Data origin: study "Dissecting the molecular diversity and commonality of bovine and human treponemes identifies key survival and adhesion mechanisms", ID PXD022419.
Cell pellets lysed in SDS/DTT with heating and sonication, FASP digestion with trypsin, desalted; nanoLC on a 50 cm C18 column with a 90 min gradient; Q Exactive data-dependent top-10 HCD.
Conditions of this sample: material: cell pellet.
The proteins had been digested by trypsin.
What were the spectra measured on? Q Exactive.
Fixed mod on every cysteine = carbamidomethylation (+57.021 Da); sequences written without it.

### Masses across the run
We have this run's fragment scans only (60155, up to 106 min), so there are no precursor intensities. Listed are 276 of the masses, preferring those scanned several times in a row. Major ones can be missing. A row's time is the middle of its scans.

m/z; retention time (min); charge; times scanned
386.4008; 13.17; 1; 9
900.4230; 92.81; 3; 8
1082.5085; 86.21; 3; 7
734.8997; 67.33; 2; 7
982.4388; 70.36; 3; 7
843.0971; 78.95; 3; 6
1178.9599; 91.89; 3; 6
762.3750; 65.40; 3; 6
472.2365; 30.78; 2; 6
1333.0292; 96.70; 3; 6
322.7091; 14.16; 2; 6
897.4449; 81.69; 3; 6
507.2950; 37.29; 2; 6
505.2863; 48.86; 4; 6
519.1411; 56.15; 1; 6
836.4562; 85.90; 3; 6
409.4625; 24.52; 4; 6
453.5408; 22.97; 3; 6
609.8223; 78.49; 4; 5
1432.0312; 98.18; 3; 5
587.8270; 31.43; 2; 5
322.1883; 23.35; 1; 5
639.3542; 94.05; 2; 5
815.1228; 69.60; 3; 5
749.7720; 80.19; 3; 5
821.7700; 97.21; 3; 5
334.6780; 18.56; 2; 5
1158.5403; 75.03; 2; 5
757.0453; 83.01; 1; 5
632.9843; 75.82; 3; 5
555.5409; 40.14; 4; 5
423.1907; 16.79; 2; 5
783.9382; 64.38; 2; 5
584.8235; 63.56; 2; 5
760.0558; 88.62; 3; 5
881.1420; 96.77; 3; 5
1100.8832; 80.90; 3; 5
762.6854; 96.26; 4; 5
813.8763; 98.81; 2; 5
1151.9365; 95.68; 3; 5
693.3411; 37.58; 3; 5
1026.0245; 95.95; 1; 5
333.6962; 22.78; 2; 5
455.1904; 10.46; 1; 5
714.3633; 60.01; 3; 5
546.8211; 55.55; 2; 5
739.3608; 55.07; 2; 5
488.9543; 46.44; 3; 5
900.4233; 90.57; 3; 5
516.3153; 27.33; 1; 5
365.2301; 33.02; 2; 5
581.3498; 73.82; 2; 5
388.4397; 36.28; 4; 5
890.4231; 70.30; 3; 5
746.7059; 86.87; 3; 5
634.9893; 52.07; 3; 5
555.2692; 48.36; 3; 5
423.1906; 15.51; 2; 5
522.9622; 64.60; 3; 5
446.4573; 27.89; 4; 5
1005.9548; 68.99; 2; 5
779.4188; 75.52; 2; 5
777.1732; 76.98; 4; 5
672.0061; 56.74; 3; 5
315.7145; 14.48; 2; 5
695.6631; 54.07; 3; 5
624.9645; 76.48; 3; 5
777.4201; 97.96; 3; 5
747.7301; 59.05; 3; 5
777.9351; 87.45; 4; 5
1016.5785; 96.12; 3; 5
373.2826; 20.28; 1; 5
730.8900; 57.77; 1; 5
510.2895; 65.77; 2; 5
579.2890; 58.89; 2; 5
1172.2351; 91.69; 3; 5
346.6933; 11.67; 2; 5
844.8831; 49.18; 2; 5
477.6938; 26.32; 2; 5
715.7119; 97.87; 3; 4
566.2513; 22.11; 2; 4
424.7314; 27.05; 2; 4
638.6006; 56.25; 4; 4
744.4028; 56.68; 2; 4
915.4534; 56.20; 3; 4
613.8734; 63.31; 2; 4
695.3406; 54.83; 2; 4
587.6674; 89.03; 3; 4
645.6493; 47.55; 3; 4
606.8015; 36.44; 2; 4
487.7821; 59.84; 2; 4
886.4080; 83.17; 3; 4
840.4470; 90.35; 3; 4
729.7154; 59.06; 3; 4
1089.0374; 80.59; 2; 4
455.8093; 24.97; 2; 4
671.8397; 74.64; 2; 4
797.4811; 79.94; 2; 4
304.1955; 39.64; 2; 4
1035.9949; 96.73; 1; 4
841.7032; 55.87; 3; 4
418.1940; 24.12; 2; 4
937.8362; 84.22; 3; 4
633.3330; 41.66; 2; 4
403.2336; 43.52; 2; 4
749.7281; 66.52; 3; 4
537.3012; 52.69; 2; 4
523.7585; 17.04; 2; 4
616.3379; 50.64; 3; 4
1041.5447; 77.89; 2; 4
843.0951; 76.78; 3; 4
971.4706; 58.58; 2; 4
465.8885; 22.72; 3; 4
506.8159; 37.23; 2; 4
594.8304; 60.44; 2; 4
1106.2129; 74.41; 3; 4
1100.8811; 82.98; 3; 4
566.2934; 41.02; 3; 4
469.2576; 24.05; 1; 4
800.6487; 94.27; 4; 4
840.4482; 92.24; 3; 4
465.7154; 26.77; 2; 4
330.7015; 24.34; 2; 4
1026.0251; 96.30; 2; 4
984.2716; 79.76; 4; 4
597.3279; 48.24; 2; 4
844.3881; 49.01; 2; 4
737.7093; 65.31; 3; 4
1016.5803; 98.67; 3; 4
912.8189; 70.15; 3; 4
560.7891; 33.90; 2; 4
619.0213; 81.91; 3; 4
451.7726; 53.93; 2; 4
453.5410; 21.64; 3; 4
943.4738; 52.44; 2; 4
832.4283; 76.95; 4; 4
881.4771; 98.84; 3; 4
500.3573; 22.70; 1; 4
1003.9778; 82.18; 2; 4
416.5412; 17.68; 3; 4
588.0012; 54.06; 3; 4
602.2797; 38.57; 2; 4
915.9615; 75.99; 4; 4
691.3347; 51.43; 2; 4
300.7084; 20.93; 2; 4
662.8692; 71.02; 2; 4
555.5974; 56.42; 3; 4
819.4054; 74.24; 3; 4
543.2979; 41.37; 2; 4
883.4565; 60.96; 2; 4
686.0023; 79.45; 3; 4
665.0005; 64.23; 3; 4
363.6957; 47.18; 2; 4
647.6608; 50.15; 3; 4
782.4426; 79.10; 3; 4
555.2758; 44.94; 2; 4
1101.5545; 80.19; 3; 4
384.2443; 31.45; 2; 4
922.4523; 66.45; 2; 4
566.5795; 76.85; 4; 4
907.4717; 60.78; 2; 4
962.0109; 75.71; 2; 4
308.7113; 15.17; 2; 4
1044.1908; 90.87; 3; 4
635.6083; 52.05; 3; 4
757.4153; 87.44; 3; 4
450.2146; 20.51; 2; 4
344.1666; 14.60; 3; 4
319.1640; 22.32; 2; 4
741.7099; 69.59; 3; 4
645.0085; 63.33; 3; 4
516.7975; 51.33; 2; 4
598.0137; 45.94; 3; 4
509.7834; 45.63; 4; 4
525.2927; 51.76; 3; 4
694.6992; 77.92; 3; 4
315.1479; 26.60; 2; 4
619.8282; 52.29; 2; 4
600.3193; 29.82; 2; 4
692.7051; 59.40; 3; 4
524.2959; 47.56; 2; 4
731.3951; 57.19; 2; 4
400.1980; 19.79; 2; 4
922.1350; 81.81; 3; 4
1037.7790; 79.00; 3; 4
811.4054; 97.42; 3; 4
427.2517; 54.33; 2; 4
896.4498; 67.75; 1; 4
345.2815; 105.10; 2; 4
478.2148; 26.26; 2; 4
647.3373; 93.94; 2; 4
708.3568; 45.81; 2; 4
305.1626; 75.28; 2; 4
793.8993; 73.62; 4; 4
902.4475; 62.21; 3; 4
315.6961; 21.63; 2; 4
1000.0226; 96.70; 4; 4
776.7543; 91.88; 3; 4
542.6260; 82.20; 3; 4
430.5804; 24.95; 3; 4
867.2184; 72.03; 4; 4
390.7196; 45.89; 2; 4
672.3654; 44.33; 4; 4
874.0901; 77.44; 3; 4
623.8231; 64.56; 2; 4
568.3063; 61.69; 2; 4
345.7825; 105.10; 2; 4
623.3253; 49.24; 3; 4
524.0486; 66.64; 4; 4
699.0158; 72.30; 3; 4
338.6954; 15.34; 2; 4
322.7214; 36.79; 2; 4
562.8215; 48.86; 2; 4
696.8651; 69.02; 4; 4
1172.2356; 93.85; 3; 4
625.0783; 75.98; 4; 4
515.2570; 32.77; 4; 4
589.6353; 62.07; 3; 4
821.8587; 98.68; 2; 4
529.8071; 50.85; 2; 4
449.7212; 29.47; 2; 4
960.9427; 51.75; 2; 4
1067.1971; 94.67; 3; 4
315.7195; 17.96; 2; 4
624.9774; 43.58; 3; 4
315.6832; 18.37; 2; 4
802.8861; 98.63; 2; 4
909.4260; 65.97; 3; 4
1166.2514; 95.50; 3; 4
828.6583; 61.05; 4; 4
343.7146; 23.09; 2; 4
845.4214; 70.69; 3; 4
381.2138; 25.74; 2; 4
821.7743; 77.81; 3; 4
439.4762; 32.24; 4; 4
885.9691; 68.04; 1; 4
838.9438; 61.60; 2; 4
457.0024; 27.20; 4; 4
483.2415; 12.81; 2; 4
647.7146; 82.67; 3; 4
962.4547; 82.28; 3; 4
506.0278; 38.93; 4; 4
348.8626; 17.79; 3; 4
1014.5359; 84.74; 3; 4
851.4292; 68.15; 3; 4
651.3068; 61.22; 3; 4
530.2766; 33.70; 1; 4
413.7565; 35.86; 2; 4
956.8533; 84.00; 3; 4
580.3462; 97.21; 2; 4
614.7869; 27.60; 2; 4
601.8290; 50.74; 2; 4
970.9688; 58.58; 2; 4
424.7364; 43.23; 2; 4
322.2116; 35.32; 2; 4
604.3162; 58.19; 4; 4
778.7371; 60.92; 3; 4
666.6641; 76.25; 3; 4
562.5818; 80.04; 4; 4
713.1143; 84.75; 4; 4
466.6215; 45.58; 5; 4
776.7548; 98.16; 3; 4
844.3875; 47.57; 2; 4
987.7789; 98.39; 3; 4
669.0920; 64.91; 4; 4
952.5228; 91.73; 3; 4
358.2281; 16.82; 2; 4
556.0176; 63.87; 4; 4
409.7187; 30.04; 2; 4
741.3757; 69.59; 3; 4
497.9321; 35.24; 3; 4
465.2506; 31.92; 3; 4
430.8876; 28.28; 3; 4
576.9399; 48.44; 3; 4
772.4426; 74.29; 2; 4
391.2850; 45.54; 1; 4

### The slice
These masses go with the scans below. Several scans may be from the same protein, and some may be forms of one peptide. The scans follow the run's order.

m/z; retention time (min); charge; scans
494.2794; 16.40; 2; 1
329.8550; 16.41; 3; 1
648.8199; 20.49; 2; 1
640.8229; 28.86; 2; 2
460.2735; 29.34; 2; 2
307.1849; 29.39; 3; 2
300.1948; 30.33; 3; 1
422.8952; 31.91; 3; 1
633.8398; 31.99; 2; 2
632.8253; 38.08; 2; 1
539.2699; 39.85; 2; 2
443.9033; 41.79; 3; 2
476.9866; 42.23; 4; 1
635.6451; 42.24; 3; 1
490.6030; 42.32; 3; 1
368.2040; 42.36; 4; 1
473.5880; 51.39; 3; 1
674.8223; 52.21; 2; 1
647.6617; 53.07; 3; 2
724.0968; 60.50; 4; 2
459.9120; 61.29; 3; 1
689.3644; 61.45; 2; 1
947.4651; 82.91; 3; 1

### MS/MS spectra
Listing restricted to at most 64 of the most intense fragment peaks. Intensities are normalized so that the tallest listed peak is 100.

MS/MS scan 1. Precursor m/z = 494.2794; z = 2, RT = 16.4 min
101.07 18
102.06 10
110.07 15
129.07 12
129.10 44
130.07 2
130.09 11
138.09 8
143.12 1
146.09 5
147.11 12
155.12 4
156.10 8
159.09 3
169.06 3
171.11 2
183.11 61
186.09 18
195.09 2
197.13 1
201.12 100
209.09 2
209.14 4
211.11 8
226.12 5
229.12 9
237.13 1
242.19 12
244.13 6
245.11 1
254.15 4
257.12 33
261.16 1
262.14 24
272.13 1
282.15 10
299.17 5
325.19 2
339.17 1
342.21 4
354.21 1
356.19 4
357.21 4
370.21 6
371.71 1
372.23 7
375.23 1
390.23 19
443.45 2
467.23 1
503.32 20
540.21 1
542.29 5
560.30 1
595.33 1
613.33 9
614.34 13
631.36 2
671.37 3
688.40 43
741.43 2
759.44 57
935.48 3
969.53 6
Fragment ions: 147.11: y1 +K | 262.14: y2 +D | 390.23: y3 +K | 503.32: y4 +L | 688.40: y6 +GQ | 759.44: y7 +A | 229.12: b2 +EV | 129.10: y1-H2O | 130.09: y1-NH3 | 244.13: y2-H2O | 245.11: y2-NH3 | 372.23: y3-H2O | 671.37: y6-NH3 | 741.43: y7-H2O | 371.71: y7-NH3^2+ | 211.11: b2-H2O | 282.15: b3-H2O | 339.17: b4-H2O | 102.06: a1 | 201.12: a2 | 129.07: internal AG | 143.12: internal VA-CO | 171.11: internal VA | 186.09: internal GQ | 242.19: internal LK | 257.12: internal AGQ | 299.17: internal GQL | 356.19: internal VAGQ | 357.21: internal LKD | 370.21: internal AGQL | 101.07: imm(Q)
Peptide: EVAGQLKDK
Confidence in the match: high, 99%
From: Pyruvate:ferredoxin (Flavodoxin) oxidoreductase (nifJ, A0AAE6IT83, Treponema phagedenis)

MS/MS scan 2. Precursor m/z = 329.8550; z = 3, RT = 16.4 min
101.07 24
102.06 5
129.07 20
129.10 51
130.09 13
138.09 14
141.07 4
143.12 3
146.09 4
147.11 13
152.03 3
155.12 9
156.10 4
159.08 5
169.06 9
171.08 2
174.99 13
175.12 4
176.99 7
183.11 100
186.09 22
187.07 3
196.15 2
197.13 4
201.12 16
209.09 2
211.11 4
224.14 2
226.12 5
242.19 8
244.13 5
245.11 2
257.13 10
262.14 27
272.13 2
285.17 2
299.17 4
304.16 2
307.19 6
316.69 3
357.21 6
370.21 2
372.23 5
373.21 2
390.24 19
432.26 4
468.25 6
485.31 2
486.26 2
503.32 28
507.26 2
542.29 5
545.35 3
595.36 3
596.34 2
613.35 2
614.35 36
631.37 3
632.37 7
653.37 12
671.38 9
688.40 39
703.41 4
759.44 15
The same neutral mass as scan 1, at another charge and at about the same time. Recurring here: scan 1's y1, y2, y3, y4, y6 and y7.
Fragment ions: 147.11: y1 +K | 262.14: y2 +D | 390.24: y3 +K | 503.32: y4 +L | 688.40: y6 +GQ | 759.44: y7 +A | 129.10: y1-H2O | 130.09: y1-NH3 | 244.13: y2-H2O | 245.11: y2-NH3 | 372.23: y3-H2O | 373.21: y3-NH3 | 485.31: y4-H2O | 614.35: y5-NH3 | 307.19: y5-H2O^2+ | 671.38: y6-NH3 | 211.11: b2-H2O | 102.06: a1 | 201.12: a2 | 257.13: internal AGQ | 299.17: internal GQL | 357.21: internal LKD | 370.21: internal AGQL | 101.07: imm(Q)
Peptide: EVAGQLKDK
Confidence in the match: high, 99%
From: Pyruvate:ferredoxin (Flavodoxin) oxidoreductase (nifJ, A0AAE6IT83, Treponema phagedenis)
Likely also present: TDAASLKER (3+, m/z 330.85): 175.12: y1 | 304.16: y2 | 432.26: y3 | 545.35: y4 | 632.37: y5 | 703.41: y6

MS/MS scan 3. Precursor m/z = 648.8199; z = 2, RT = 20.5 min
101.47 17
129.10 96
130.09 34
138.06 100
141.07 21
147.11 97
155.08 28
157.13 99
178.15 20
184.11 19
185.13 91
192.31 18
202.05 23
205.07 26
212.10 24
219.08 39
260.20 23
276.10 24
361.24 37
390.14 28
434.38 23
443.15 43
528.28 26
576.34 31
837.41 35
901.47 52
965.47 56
Fragment ions: 147.11: y1 +K | 260.20: y2 +I | 361.24: y3 +T | 576.34: y5 +SQ | 837.41: y7 +NM(+15.99) | 965.47: y9 +GA | 185.13: b2 +IA | 129.10: y1-H2O | 130.09: y1-NH3 | 901.47: y9-CH4SO | 157.13: a2 | 205.07: internal M(+15.99)G | 219.08: internal AM(+15.99) | 276.10: internal AM(+15.99)G | 390.14: internal M(+15.99)GAN
Peptide: IAM(+15.99)GANM(+15.99)SQTIK
Confidence in the match: high, 99%
From: Pyruvate:ferredoxin (Flavodoxin) oxidoreductase (nifJ, A0AAE6IT83, Treponema phagedenis)

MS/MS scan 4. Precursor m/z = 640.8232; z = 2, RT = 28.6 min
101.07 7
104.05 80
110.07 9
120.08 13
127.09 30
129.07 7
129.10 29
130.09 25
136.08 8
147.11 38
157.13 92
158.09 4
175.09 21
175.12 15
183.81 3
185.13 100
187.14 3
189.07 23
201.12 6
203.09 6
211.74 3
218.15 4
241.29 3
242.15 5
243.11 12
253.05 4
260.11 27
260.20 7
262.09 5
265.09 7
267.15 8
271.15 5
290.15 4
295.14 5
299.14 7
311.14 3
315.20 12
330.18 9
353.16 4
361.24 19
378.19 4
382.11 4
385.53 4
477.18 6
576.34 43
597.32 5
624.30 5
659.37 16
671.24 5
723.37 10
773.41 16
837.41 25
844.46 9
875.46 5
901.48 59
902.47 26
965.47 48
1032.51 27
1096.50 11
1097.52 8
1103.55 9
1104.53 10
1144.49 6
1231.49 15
Against scan 3, this peptide measures about 15.99 Da lighter. Shared peaks include that scan's b2, y1, y2, y3, y5, y7 and y9.
Fragment ions: 147.11: y1 +K | 260.20: y2 +I | 361.24: y3 +T | 576.34: y5 +SQ | 723.37: y6 +M(+15.99) | 837.41: y7 +N | 965.47: y9 +GA | 185.13: b2 +IA | 129.10: y1-H2O | 130.09: y1-NH3 | 659.37: y6-CH4SO | 773.41: y7-CH4SO | 844.46: y8-CH4SO | 901.48: y9-CH4SO | 1032.51: y10-CH4SO | 1103.55: y11-CH4SO | 157.13: a2 | 129.07: internal GA | 175.09: internal AM-CO | 189.07: internal MG | 203.09: internal AM | 243.11: internal GAN | 260.11: internal AMG | 262.09: internal NM(+15.99) | 477.18: internal NM(+15.99)SQ | 101.07: imm(Q) | 104.05: imm(M)
Peptide: IAMGANM(+15.99)SQTIK
Confidence in the match: high, 99%
From: Pyruvate:ferredoxin (Flavodoxin) oxidoreductase (nifJ, A0AAE6IT83, Treponema phagedenis)

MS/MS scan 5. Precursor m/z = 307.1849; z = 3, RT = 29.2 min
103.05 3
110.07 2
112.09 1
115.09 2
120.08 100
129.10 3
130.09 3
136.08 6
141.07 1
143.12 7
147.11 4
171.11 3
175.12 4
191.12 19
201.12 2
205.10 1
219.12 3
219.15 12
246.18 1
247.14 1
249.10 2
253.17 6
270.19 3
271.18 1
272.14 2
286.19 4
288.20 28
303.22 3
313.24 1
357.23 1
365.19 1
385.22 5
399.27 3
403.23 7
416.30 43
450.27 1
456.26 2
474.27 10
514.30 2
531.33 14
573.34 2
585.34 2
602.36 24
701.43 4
Fragment ions: 147.11: y1 +K | 303.22: y2 +R | 416.30: y3 +L | 531.33: y4 +D | 602.36: y5 +A | 701.43: y6 +V | 219.12: b2 +AF | 129.10: y1-H2O | 130.09: y1-NH3 | 286.19: y2-NH3 | 399.27: y3-NH3 | 514.30: y4-NH3 | 585.34: y5-NH3 | 191.12: a2 | 143.12: internal VA-CO | 171.11: internal VA | 219.15: internal FV-CO | 247.14: internal FV | 270.19: internal LR | 385.22: internal DLR | 456.26: internal ADLR | 112.09: imm(R-NH3) | 120.08: imm(F)
Peptide: AFVADLRK
Confidence in the match: high, 99%
From: Pyruvate:ferredoxin (Flavodoxin) oxidoreductase (nifJ, A0AAE6IT83, Treponema phagedenis)

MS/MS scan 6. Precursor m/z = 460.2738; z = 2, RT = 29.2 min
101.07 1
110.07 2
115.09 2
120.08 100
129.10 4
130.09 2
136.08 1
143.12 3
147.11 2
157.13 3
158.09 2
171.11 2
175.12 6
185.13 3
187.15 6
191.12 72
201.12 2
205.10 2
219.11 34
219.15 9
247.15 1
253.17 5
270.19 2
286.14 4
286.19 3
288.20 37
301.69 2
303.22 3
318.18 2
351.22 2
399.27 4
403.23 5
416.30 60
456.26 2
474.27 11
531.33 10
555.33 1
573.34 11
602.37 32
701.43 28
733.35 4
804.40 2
Same neutral mass as scan 5, at another charge and at about the same time. Recurring here: that scan's b2, y1, y2, y3, y4, y5 and y6.
Fragment ions: 147.11: y1 +K | 303.22: y2 +R | 416.30: y3 +L | 531.33: y4 +D | 602.37: y5 +A | 301.69: y5^2+ | 701.43: y6 +V | 351.22: y6^2+ | 219.11: b2 +AF | 318.18: b3 +V | 129.10: y1-H2O | 130.09: y1-NH3 | 286.19: y2-NH3 | 399.27: y3-NH3 | 191.12: a2 | 143.12: internal VA-CO | 171.11: internal VA | 219.15: internal FV-CO | 247.15: internal FV | 270.19: internal LR | 286.14: internal VAD | 456.26: internal ADLR | 120.08: imm(F)
Peptide: AFVADLRK
Confidence in the match: high, 99%
From: Pyruvate:ferredoxin (Flavodoxin) oxidoreductase (nifJ, A0AAE6IT83, Treponema phagedenis)

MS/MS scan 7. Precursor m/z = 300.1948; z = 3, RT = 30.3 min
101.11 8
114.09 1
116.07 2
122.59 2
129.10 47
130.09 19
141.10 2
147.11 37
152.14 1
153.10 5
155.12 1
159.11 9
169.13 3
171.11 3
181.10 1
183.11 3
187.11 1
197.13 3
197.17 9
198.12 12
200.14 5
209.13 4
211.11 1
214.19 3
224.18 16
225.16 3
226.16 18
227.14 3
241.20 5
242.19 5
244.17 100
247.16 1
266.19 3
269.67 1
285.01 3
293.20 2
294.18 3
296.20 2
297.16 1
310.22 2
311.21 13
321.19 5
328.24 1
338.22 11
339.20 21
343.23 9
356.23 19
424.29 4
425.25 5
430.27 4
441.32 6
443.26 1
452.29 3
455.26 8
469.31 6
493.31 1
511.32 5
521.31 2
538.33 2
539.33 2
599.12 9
Fragment ions: 147.11: y1 +K | 244.17: y2 +P | 122.59: y2^2+ | 343.23: y3 +V | 430.27: y4 +S | 242.19: b2 +KL | 356.23: b3 +N | 469.31: b4 +L | 129.10: y1-H2O | 130.09: y1-NH3 | 227.14: y2-NH3 | 224.18: b2-H2O | 225.16: b2-NH3 | 338.22: b3-H2O | 339.20: b3-NH3 | 452.29: b4-NH3 | 226.16: b4-H2O^2+ | 538.33: b5-H2O | 269.67: b5-H2O^2+ | 101.11: a1 | 214.19: a2 | 328.24: a3 | 441.32: a4 | 159.11: internal SV-CO | 169.13: internal VP-CO | 187.11: internal SV | 197.13: internal VP
Peptide: KLNLSVPK
Confidence in the match: fairly high, 90%
From: Pyruvate:ferredoxin (Flavodoxin) oxidoreductase (nifJ, A0AAE6IT83, Treponema phagedenis)

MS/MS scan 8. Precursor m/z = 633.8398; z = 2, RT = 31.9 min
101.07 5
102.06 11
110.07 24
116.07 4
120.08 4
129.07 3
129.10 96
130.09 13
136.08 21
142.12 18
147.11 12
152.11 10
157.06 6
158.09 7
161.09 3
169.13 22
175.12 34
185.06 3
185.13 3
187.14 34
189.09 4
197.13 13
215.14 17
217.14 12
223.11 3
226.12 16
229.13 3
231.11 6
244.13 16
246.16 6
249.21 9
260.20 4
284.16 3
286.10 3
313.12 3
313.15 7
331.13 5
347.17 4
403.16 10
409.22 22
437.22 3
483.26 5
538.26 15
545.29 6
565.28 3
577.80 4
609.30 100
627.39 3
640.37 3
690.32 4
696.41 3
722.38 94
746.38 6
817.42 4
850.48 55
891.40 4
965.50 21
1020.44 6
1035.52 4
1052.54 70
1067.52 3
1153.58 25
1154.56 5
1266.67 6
Fragment ions: 175.12: y1 +R | 246.16: y2 +A | 409.22: y3 +Y | 538.26: y4 +E | 609.30: y5 +A | 722.38: y6 +L | 850.48: y7 +K | 965.50: y8 +D | 483.26: y8^2+ | 1052.54: y9 +S | 1153.58: y10 +T | 215.14: b2 +LT | 545.29: b5 +SDK | 158.09: y1-NH3 | 229.13: y2-NH3 | 1035.52: y9-NH3 | 197.13: b2-H2O | 284.16: b3-H2O | 640.37: b6-H2O | 187.14: a2 | 1266.67: precursor | 161.09: internal TS-CO | 185.13: internal LA | 189.09: internal TS | 244.13: internal DK | 102.06: imm(E) | 136.08: imm(Y)
Peptide: LTSDKLAEYAR
Confidence in the match: high, 99%
From: Pyruvate:ferredoxin (Flavodoxin) oxidoreductase (nifJ, A0AAE6IT83, Treponema phagedenis)

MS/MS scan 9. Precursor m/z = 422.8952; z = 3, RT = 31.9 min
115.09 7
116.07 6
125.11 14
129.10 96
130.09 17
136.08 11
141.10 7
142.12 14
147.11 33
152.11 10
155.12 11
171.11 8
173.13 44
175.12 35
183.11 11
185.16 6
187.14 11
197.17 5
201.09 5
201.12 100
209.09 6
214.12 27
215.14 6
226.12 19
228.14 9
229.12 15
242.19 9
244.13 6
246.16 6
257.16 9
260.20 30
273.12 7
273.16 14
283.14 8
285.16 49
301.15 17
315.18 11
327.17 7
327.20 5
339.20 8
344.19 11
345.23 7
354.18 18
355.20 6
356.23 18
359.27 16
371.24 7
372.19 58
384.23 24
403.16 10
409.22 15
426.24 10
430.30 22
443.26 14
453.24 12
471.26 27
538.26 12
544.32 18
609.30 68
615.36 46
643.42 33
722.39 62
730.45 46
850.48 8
The same neutral mass as scan 8, in a different charge state and at about the same time. The peaks in common include that scan's b2, y1, y2, y3, y4, y5, y6 and y7.
Fragment ions: 175.12: y1 +R | 246.16: y2 +A | 409.22: y3 +Y | 538.26: y4 +E | 609.30: y5 +A | 722.39: y6 +L | 850.48: y7 +K | 215.14: b2 +LT | 187.14: a2 | 136.08: imm(Y)
Peptide: LTSDKLAEYAR
Confidence in the match: high, 99%
From: Pyruvate:ferredoxin (Flavodoxin) oxidoreductase (nifJ, A0AAE6IT83, Treponema phagedenis)

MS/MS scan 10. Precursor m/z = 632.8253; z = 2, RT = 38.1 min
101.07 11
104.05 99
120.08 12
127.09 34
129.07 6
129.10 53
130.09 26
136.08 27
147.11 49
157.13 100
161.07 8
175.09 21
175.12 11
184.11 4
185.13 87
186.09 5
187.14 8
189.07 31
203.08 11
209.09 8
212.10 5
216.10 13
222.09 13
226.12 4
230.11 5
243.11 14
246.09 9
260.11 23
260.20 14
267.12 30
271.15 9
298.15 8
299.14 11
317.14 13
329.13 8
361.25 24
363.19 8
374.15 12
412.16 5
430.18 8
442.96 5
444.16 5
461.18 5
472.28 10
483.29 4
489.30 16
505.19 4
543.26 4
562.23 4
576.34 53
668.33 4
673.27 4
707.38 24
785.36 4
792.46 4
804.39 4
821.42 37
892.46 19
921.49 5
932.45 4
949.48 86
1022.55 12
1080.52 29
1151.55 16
Compared with scan 4, this peptide measures about 16.00 Da lighter. The peaks in common include that scan's b2, y1, y2, y3 and y5. Moved by the same mass: scan 4's y6 to 707.38, y7 to 821.42, y9 to 949.48.
Fragment ions: 147.11: y1 +K | 260.20: y2 +I | 361.25: y3 +T | 489.30: y4 +Q | 576.34: y5 +S | 707.38: y6 +M | 821.42: y7 +N | 892.46: y8 +A | 949.48: y9 +G | 1080.52: y10 +M | 1151.55: y11 +A | 185.13: b2 +IA | 129.10: y1-H2O | 130.09: y1-NH3 | 472.28: y4-NH3 | 804.39: y7-NH3 | 932.45: y9-NH3 | 157.13: a2 | 129.07: internal GA | 161.07: internal MG-CO | 175.09: internal AM-CO | 186.09: internal AN | 189.07: internal MG | 203.08: internal AM | 212.10: internal QT-H2O | 216.10: internal SQ | 230.11: internal QT | 243.11: internal GAN | 246.09: internal NM | 260.11: internal AMG | 299.14: internal SQT-H2O | 317.14: internal SQT | 374.15: internal MGAN | 461.18: internal NMSQ | 101.07: imm(Q) | 104.05: imm(M)
Peptide: IAMGANMSQTIK
Confidence in the match: high, 99%
From: Pyruvate:ferredoxin (Flavodoxin) oxidoreductase (nifJ, A0AAE6IT83, Treponema phagedenis)

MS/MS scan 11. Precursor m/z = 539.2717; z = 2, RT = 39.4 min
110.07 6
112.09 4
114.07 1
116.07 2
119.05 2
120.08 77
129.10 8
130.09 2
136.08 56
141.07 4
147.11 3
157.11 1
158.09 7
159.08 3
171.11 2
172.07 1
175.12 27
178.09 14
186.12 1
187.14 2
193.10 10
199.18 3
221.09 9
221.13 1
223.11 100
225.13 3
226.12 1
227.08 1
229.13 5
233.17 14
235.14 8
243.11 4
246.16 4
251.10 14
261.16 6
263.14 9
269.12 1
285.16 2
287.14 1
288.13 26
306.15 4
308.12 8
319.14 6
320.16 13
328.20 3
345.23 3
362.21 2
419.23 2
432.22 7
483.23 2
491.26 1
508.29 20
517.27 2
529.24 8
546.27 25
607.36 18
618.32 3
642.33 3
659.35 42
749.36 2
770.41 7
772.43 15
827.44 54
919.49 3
Fragment ions: 175.12: y1 +R | 246.16: y2 +A | 345.23: y3 +V | 508.29: y4 +Y | 607.36: y5 +V | 770.41: y6 +Y | 827.44: y7 +G | 251.10: b2 +SY | 308.12: b3 +G | 157.11: y1-H2O | 158.09: y1-NH3 | 229.13: y2-NH3 | 328.20: y3-NH3 | 491.26: y4-NH3 | 223.11: a2 | 171.11: internal VA | 193.10: internal YG-CO | 221.09: internal YG | 235.14: internal YV-CO | 263.14: internal YV | 320.16: internal GYV | 362.21: internal VYV | 483.23: internal YGYV | 112.09: imm(R-NH3) | 136.08: imm(Y)
Peptide: SYGYVYVAR
Confidence in the match: high, 99%
From: Pyruvate:ferredoxin (Flavodoxin) oxidoreductase (nifJ, A0AAE6IT83, Treponema phagedenis)

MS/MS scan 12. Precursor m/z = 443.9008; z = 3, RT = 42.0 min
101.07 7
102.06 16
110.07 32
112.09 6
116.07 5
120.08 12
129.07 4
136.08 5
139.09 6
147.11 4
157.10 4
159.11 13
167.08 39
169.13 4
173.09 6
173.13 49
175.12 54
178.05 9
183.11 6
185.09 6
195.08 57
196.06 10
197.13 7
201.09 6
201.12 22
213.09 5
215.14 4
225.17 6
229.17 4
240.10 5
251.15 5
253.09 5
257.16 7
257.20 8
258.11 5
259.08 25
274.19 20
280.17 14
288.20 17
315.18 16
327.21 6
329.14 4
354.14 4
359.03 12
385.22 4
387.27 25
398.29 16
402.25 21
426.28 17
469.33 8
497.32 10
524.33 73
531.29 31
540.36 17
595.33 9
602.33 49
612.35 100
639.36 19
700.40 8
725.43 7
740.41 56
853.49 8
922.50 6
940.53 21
Fragment ions: 175.12: y1 +R | 274.19: y2 +V | 387.27: y3 +L | 524.33: y4 +H | 639.36: y5 +D | 740.41: y6 +T | 853.49: y7 +L | 940.53: y8 +S | 257.16: y2-NH3 | 213.09: b2-CH4SO | 259.08: b2-H2O | 102.06: a1 | 354.14: internal TDH | 110.07: imm(H) | 112.09: imm(R-NH3)
Peptide: EM(+15.99)LSLTDHLVR
Confidence in the match: high, 99%
From: Pyruvate:ferredoxin (Flavodoxin) oxidoreductase (nifJ, A0AAE6IT83, Treponema phagedenis)
Likely also present: RLGVADIAEQVR (3+, m/z 442.92): 327.21: b3 | 402.25: y3 | 426.28: b4 | 497.32: b5 | 531.29: y4 | 602.33: y5 | 612.35: b6 | 725.43: b7

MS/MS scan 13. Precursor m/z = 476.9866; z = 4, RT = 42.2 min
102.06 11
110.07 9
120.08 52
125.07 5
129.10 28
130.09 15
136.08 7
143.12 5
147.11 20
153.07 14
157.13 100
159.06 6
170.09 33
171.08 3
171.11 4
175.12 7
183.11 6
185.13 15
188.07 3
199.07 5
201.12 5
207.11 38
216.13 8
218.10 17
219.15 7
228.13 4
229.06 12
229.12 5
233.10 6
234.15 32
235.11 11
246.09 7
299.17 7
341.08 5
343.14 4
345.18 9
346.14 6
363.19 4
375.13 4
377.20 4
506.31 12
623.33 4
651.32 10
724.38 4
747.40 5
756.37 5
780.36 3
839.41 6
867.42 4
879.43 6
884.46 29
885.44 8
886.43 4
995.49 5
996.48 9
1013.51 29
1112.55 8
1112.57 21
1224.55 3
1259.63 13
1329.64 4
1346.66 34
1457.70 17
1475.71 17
Fragment ions: 147.11: y1 +K | 234.15: y2 +S | 363.19: y3 +E | 747.40: y6 +REV | 884.46: y7 +H | 1013.51: y8 +E | 1112.57: y9 +V | 1259.63: y10 +F | 1346.66: y11 +S | 1475.71: y12 +E | 185.13: b2 +AI | 299.17: b3 +N | 129.10: y1-H2O | 130.09: y1-NH3 | 216.13: y2-H2O | 345.18: y3-H2O | 867.42: y7-NH3 | 995.49: y8-H2O | 996.48: y8-NH3 | 1329.64: y11-NH3 | 1457.70: y12-H2O | 157.13: a2 | 201.12: internal VE-CO | 207.11: internal SF-CO | 218.10: internal NM-CO | 228.13: internal IN | 229.12: internal VE | 235.11: internal SF | 246.09: internal NM | 375.13: internal NME | 102.06: imm(E) | 110.07: imm(H) | 120.08: imm(F)
Peptide: AINMESFVEHREVESK
Confidence in the match: high, 99%
From: Pyruvate:ferredoxin (Flavodoxin) oxidoreductase (nifJ, A0AAE6IT83, Treponema phagedenis)

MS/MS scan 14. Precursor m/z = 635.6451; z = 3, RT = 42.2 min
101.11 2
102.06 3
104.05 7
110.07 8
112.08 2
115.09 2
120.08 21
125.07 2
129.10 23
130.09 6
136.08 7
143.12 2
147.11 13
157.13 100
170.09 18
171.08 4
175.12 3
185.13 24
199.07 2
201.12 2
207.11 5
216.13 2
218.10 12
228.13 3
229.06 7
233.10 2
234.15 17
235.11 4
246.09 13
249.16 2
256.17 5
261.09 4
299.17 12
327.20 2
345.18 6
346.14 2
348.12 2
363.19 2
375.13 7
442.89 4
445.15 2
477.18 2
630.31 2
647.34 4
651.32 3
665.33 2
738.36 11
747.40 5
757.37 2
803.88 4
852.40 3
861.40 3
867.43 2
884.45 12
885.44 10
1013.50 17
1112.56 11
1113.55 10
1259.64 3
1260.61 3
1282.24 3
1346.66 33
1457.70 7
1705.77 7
The same neutral mass as scan 13, in a different charge state and at about the same time. Recurring here: scan 13's y2, y3, y6, y7, y8, y9, y10 and y11.
Fragment ions: 147.11: y1 +K | 234.15: y2 +S | 363.19: y3 +E | 747.40: y6 +REV | 884.45: y7 +H | 1013.50: y8 +E | 1112.56: y9 +V | 1259.64: y10 +F | 630.31: y10^2+ | 1346.66: y11 +S | 738.36: y12^2+ +E | 803.88: y13^2+ +M | 185.13: b2 +AI | 299.17: b3 +N | 129.10: y1-H2O | 130.09: y1-NH3 | 216.13: y2-H2O | 345.18: y3-H2O | 867.43: y7-NH3 | 665.33: y11-NH3^2+ | 1457.70: y12-H2O | 852.40: y14-NH3^2+ | 157.13: a2 | 207.11: internal SF-CO | 218.10: internal NM-CO | 228.13: internal IN | 233.10: internal ME-CO | 235.11: internal SF | 246.09: internal NM | 261.09: internal ME | 348.12: internal MES | 375.13: internal NME | 101.11: imm(K) | 102.06: imm(E) | 104.05: imm(M) | 110.07: imm(H) | 120.08: imm(F)
Peptide: AINMESFVEHREVESK
Confidence in the match: high, 99%
From: Pyruvate:ferredoxin (Flavodoxin) oxidoreductase (nifJ, A0AAE6IT83, Treponema phagedenis)

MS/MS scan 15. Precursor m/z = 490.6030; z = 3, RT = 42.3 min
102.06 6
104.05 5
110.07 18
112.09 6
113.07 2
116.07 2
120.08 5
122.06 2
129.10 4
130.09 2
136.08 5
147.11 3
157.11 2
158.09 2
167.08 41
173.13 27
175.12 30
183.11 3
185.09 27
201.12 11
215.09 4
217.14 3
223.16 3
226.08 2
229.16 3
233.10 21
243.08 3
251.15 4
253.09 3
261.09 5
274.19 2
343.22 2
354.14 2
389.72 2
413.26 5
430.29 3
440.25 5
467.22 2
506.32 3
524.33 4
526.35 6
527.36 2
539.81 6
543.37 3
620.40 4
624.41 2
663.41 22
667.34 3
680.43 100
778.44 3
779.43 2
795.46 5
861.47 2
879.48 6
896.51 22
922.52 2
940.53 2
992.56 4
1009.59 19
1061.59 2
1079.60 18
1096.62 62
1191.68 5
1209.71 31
Fragment ions: 175.12: y1 +R | 430.29: y3 +VR | 543.37: y4 +L | 680.43: y5 +H | 795.46: y6 +D | 896.51: y7 +T | 1009.59: y8 +L | 1096.62: y9 +S | 1209.71: y10 +L | 261.09: b2 +EM | 157.11: y1-H2O | 158.09: y1-NH3 | 413.26: y3-NH3 | 526.35: y4-NH3 | 663.41: y5-NH3 | 778.44: y6-NH3 | 389.72: y6-NH3^2+ | 879.48: y7-NH3 | 440.25: y7-NH3^2+ | 992.56: y8-NH3 | 1079.60: y9-NH3 | 539.81: y9-H2O^2+ | 243.08: b2-H2O | 102.06: a1 | 233.10: a2 | 173.13: internal LS-CO | 183.11: internal LS-H2O | 201.12: internal LS | 223.16: internal HL-CO | 251.15: internal HL | 253.09: internal DH | 354.14: internal TDH | 467.22: internal LTDH | 506.32: internal HLVR | 104.05: imm(M) | 110.07: imm(H) | 112.09: imm(R-NH3)
Peptide: EMLSLTDHLVRR
Confidence in the match: high, 99%
From: Pyruvate:ferredoxin (Flavodoxin) oxidoreductase (nifJ, A0AAE6IT83, Treponema phagedenis)

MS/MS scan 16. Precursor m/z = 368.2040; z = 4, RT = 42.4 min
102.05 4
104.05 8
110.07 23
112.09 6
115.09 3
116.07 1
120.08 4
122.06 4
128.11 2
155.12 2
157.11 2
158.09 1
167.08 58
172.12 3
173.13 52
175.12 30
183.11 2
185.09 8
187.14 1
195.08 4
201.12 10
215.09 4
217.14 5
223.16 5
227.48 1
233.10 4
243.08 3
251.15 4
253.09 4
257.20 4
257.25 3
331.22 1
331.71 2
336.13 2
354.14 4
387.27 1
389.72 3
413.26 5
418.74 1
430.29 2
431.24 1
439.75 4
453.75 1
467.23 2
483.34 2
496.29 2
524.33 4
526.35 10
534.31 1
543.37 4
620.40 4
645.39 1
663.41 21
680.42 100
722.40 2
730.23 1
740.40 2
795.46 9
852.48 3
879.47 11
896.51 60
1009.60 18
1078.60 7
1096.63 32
Same neutral mass as scan 15, in a different charge state and at about the same time. The peaks in common include that scan's y1, y3, y4, y6, y7, y8 and y9.
Fragment ions: 175.12: y1 +R | 331.22: y2 +R | 430.29: y3 +V | 543.37: y4 +L | 227.48: y5^3+ +H | 795.46: y6 +D | 896.51: y7 +T | 1009.60: y8 +L | 1096.63: y9 +S | 157.11: y1-H2O | 158.09: y1-NH3 | 413.26: y3-NH3 | 526.35: y4-NH3 | 663.41: y5-NH3 | 389.72: y6-NH3^2+ | 879.47: y7-NH3 | 439.75: y7-H2O^2+ | 243.08: b2-H2O | 102.05: a1 | 233.10: a2 | 173.13: internal LS-CO | 183.11: internal LS-H2O | 201.12: internal LS | 223.16: internal HL-CO | 251.15: internal HL | 253.09: internal DH | 336.13: internal TDH-H2O | 354.14: internal TDH | 467.23: internal LTDH | 104.05: imm(M) | 110.07: imm(H) | 112.09: imm(R-NH3)
Peptide: EMLSLTDHLVRR
Confidence in the match: high, 99%
From: Pyruvate:ferredoxin (Flavodoxin) oxidoreductase (nifJ, A0AAE6IT83, Treponema phagedenis)

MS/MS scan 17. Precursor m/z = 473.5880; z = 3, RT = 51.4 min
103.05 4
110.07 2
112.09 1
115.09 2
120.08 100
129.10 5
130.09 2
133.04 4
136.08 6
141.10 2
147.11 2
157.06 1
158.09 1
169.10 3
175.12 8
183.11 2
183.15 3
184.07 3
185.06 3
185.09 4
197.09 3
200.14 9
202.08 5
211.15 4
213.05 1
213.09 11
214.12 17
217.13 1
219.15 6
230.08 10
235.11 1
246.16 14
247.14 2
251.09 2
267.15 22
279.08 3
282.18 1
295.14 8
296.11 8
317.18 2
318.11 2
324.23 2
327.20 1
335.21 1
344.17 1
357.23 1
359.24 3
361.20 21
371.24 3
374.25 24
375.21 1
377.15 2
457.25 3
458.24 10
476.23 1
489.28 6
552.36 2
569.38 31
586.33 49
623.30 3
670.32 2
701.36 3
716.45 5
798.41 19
Fragment ions: 147.11: y1 +K | 374.25: y3 +AR | 489.28: y4 +D | 586.33: y5 +P | 701.36: y6 +D | 798.41: y7 +P | 295.14: b2 +FF | 129.10: y1-H2O | 130.09: y1-NH3 | 357.23: y3-NH3 | 267.15: a2 | 183.15: internal LP-CO | 185.09: internal PD-CO | 211.15: internal LP | 213.09: internal PD | 214.12: internal VN | 219.15: internal FV-CO | 247.14: internal FV | 327.20: internal VNL | 112.09: imm(R-NH3) | 120.08: imm(F)
Peptide: FFVNLPDPDARK
Confidence in the match: high, 99%
From: Pyruvate:ferredoxin (Flavodoxin) oxidoreductase (nifJ, A0AAE6IT83, Treponema phagedenis)

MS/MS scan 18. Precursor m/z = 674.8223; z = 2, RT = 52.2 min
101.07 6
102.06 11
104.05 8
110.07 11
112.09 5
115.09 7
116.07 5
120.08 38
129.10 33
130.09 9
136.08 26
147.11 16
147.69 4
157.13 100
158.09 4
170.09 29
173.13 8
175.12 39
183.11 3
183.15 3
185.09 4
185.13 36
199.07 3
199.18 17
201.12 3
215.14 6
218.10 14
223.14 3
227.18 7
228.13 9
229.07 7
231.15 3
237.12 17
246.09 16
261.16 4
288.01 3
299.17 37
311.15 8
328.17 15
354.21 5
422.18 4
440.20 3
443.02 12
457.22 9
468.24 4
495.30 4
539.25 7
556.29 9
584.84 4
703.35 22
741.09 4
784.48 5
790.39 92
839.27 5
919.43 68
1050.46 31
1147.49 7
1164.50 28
Relative to scan 14, the neutral mass is about 556.28 Da lighter. Shared peaks include that scan's b2 and b3. Shifted by that mass: scan 14's y7 to 328.17 (y2 here), y8 to 457.22 (y3 here), y9 to 556.29 (y4 here), y10 to 703.35 (y5 here), y11 to 790.39 (y6 here).
Fragment ions: 175.12: y1 +R | 328.17: y2 +H(+15.99) | 457.22: y3 +E | 556.29: y4 +V | 703.35: y5 +F | 790.39: y6 +S | 919.43: y7 +E | 1050.46: y8 +M | 185.13: b2 +AI | 299.17: b3 +N | 158.09: y1-NH3 | 311.15: y2-NH3 | 539.25: y4-NH3 | 1147.49: y9-NH3 | 157.13: a2 | 218.10: internal NM-CO | 228.13: internal IN | 246.09: internal NM | 102.06: imm(E) | 104.05: imm(M) | 110.07: imm(H) | 112.09: imm(R-NH3) | 120.08: imm(F)
Peptide: AINMESFVEH(+15.99)R
Confidence in the match: fairly high, 90%
From: Pyruvate:ferredoxin (Flavodoxin) oxidoreductase (nifJ, A0AAE6IT83, Treponema phagedenis)

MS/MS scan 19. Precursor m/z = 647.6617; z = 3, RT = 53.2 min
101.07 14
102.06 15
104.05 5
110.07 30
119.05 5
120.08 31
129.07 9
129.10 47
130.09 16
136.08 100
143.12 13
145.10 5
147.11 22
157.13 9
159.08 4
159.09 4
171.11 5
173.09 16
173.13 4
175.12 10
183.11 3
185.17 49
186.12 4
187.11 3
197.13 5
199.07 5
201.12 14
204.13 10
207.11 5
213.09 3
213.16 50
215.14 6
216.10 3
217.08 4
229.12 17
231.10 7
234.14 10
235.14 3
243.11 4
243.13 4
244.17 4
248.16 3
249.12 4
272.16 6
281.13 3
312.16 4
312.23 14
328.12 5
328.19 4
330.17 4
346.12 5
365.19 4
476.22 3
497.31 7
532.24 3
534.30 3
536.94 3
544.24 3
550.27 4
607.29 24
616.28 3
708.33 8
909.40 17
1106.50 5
Fragment ions: 147.11: y1 +K | 234.14: y2 +S | 365.19: y3 +M | 550.27: y5 +GQ | 607.29: y6 +G | 708.33: y7 +T | 909.40: y9 +SN | 213.16: b2 +VL | 312.23: b3 +V | 129.10: y1-H2O | 130.09: y1-NH3 | 476.22: y4-NH3 | 185.17: a2 | 159.08: internal TG | 199.07: internal DT-H2O | 201.12: internal LD-CO | 213.09: internal TE-H2O | 216.10: internal NT | 217.08: internal DT | 229.12: internal LD | 231.10: internal TE | 243.11: internal GGQ | 312.16: internal LDT-H2O | 328.12: internal DTE-H2O | 328.19: internal VLD | 330.17: internal LDT | 346.12: internal DTE | 101.07: imm(Q) | 102.06: imm(E) | 104.05: imm(M) | 136.08: imm(Y)
Peptide: VLVLDTEVYSNTGGQMSK
Confidence in the match: high, 99%
From: Pyruvate:ferredoxin (Flavodoxin) oxidoreductase (nifJ, A0AAE6IT83, Treponema phagedenis)

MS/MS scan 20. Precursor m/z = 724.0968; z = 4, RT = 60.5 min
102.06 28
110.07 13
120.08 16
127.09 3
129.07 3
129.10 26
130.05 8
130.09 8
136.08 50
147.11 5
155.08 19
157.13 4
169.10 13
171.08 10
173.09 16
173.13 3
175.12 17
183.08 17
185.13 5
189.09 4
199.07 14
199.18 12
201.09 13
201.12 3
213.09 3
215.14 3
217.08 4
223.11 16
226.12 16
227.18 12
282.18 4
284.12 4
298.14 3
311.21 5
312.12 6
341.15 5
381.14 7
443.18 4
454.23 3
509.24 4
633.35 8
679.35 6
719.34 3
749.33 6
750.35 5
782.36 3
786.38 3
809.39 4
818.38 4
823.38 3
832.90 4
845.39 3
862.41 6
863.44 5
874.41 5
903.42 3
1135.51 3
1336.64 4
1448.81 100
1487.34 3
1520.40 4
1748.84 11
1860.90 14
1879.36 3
Fragment ions: 147.11: y1 +K | 509.24: y4 +NM(+15.99)T | 679.35: y6 +GI | 903.42: y8 +SH | 782.36: y13^2+ | 874.41: y15^2+ +IA | 1860.90: y16 +I | 201.09: b2 +EA | 129.10: y1-H2O | 130.09: y1-NH3 | 1336.64: y12-CH4SO | 183.08: b2-H2O | 312.12: b3-H2O | 102.06: a1 | 173.09: a2 | 226.12: internal GPA | 282.18: internal PAI | 341.15: internal DGPA | 110.07: imm(H) | 136.08: imm(Y)
Peptide: EAESYDGPAIIIAYSHCISHGINM(+15.99)TK
Confidence in the match: fairly high, 90%
From: Pyruvate:ferredoxin (Flavodoxin) oxidoreductase (nifJ, A0AAE6IT83, Treponema phagedenis)

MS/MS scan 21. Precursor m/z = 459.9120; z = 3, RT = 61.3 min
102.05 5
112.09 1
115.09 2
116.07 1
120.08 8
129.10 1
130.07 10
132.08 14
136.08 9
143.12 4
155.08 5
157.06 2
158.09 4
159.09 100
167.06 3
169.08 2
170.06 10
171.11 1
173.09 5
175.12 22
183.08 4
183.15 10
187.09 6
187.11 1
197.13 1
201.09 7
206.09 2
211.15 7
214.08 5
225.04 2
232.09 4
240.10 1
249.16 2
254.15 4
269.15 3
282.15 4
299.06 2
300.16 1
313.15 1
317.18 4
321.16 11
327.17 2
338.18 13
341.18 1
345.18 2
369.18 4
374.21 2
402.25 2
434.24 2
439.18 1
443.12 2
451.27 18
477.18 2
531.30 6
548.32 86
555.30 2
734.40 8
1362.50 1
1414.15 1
Fragment ions: 175.12: y1 +R | 338.18: y2 +Y | 451.27: y3 +L | 548.32: y4 +P | 734.40: y5 +W | 201.09: b2 +EA | 300.16: b3 +V | 158.09: y1-NH3 | 321.16: y2-NH3 | 434.24: y3-NH3 | 531.30: y4-NH3 | 183.08: b2-H2O | 282.15: b3-H2O | 369.18: b4-H2O | 102.05: a1 | 173.09: a2 | 143.12: internal AV-CO | 171.11: internal AV | 183.15: internal PL-CO | 187.11: internal VS | 211.15: internal PL | 214.08: internal SSG-H2O | 232.09: internal SSG | 345.18: internal AVSS | 374.21: internal PLY | 112.09: imm(R-NH3) | 136.08: imm(Y) | 159.09: imm(W)
Peptide: EAVSSGLWPLYR
Confidence in the match: high, 99%
From: Pyruvate:ferredoxin (Flavodoxin) oxidoreductase (nifJ, A0AAE6IT83, Treponema phagedenis)

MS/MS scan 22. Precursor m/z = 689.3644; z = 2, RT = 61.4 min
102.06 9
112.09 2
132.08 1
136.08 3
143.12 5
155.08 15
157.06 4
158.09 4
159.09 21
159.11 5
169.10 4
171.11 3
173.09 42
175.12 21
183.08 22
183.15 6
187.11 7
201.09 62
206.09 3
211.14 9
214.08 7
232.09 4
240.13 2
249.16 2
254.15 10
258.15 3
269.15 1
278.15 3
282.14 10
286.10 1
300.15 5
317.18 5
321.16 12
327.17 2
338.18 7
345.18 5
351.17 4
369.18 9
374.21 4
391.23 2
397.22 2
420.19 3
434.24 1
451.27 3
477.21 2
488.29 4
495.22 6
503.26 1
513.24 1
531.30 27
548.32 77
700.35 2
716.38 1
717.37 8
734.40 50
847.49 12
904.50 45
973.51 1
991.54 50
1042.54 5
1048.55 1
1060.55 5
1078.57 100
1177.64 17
Same neutral mass as scan 21, in a different charge state and at about the same time. Shared peaks include scan 21's b2, b3, y1, y2, y3, y4 and y5.
Fragment ions: 175.12: y1 +R | 338.18: y2 +Y | 451.27: y3 +L | 548.32: y4 +P | 734.40: y5 +W | 847.49: y6 +L | 904.50: y7 +G | 991.54: y8 +S | 1078.57: y9 +S | 1177.64: y10 +V | 201.09: b2 +EA | 300.15: b3 +V | 158.09: y1-NH3 | 321.16: y2-NH3 | 434.24: y3-NH3 | 531.30: y4-NH3 | 717.37: y5-NH3 | 183.08: b2-H2O | 282.14: b3-H2O | 369.18: b4-H2O | 513.24: b6-H2O | 102.06: a1 | 173.09: a2 | 143.12: internal AV-CO | 159.11: internal VS-CO | 169.10: internal VS-H2O | 171.11: internal AV | 183.15: internal PL-CO | 187.11: internal VS | 211.14: internal PL | 214.08: internal SSG-H2O | 232.09: internal SSG | 240.13: internal AVS-H2O | 258.15: internal AVS | 345.18: internal AVSS | 374.21: internal PLY | 397.22: internal LWP | 112.09: imm(R-NH3) | 136.08: imm(Y) | 159.09: imm(W)
Peptide: EAVSSGLWPLYR
Confidence in the match: high, 99%
From: Pyruvate:ferredoxin (Flavodoxin) oxidoreductase (nifJ, A0AAE6IT83, Treponema phagedenis)

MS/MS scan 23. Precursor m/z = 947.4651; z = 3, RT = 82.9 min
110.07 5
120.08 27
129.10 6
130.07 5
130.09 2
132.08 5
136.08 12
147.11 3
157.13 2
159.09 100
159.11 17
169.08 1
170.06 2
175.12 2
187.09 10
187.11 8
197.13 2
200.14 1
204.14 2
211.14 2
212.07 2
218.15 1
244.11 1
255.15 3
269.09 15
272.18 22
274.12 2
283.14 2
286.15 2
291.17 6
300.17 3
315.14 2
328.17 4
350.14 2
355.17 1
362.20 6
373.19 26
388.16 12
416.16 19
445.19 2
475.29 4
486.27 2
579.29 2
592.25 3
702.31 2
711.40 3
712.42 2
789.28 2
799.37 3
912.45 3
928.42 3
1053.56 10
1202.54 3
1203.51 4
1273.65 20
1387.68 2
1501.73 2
Fragment ions: 147.11: y1 +K | 204.14: y2 +G | 291.17: y3 +S | 362.20: y4 +A | 475.29: y5 +L | 711.40: y7 +HV | 1053.56: y11 | 1273.65: y13 +GY | 187.11: b2 +SV | 373.19: b3 +W | 486.27: b4 +I | 129.10: y1-H2O | 130.09: y1-NH3 | 355.17: b3-H2O | 159.11: a2 | 244.11: internal GW | 272.18: internal WI-CO | 286.15: internal VW | 300.17: internal WI | 315.14: internal GWA | 350.14: internal AYD | 416.16: internal GDGW | 110.07: imm(H) | 120.08: imm(F) | 136.08: imm(Y) | 159.09: imm(W)
Peptide: SVWIFGGDGWAYDIGYGGLDHVLASGK
Confidence in the match: fairly high, 90%
From: Pyruvate:ferredoxin (Flavodoxin) oxidoreductase (nifJ, A0AAE6IT83, Treponema phagedenis)

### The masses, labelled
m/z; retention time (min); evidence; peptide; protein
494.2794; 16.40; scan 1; EVAGQLKDK; nifJ
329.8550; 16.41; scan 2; EVAGQLKDK; nifJ
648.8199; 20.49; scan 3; IAM(+15.99)GANM(+15.99)SQTIK; nifJ
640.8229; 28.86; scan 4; IAMGANM(+15.99)SQTIK; nifJ
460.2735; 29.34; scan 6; AFVADLRK; nifJ
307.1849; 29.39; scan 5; AFVADLRK; nifJ
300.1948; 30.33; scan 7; KLNLSVPK; nifJ
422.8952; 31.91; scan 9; LTSDKLAEYAR; nifJ
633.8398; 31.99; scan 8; LTSDKLAEYAR; nifJ
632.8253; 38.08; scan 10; IAMGANMSQTIK; nifJ
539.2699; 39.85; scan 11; SYGYVYVAR; nifJ
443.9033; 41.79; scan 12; EM(+15.99)LSLTDHLVR; nifJ
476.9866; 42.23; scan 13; AINMESFVEHREVESK; nifJ
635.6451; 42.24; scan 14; AINMESFVEHREVESK; nifJ
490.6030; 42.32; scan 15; EMLSLTDHLVRR; nifJ
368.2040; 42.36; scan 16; EMLSLTDHLVRR; nifJ
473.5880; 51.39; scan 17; FFVNLPDPDARK; nifJ
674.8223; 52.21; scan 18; AINMESFVEH(+15.99)R; nifJ
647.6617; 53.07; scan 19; VLVLDTEVYSNTGGQMSK; nifJ
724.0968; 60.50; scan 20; EAESYDGPAIIIAYSHCISHGINM(+15.99)TK; nifJ
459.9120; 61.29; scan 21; EAVSSGLWPLYR; nifJ
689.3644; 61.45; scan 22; EAVSSGLWPLYR; nifJ
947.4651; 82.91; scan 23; SVWIFGGDGWAYDIGYGGLDHVLASGK; nifJ

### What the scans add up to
- Scans 1, 2, 3, 4, 5, 6, 7, 8, 9, 10, 11, 12, 13, 14, 15, 16, 17, 18, 19, 20, 21, 22 and 23: 15 peptides of Pyruvate:ferredoxin (Flavodoxin) oxidoreductase (nifJ, A0AAE6IT83, Treponema phagedenis). These scans cover residues 774-789, 793-811, 895-914, 940-947, 959-997, 1001-1018, 1046-1066, 1070-1095 and 1102-1113 of its 1184 residues.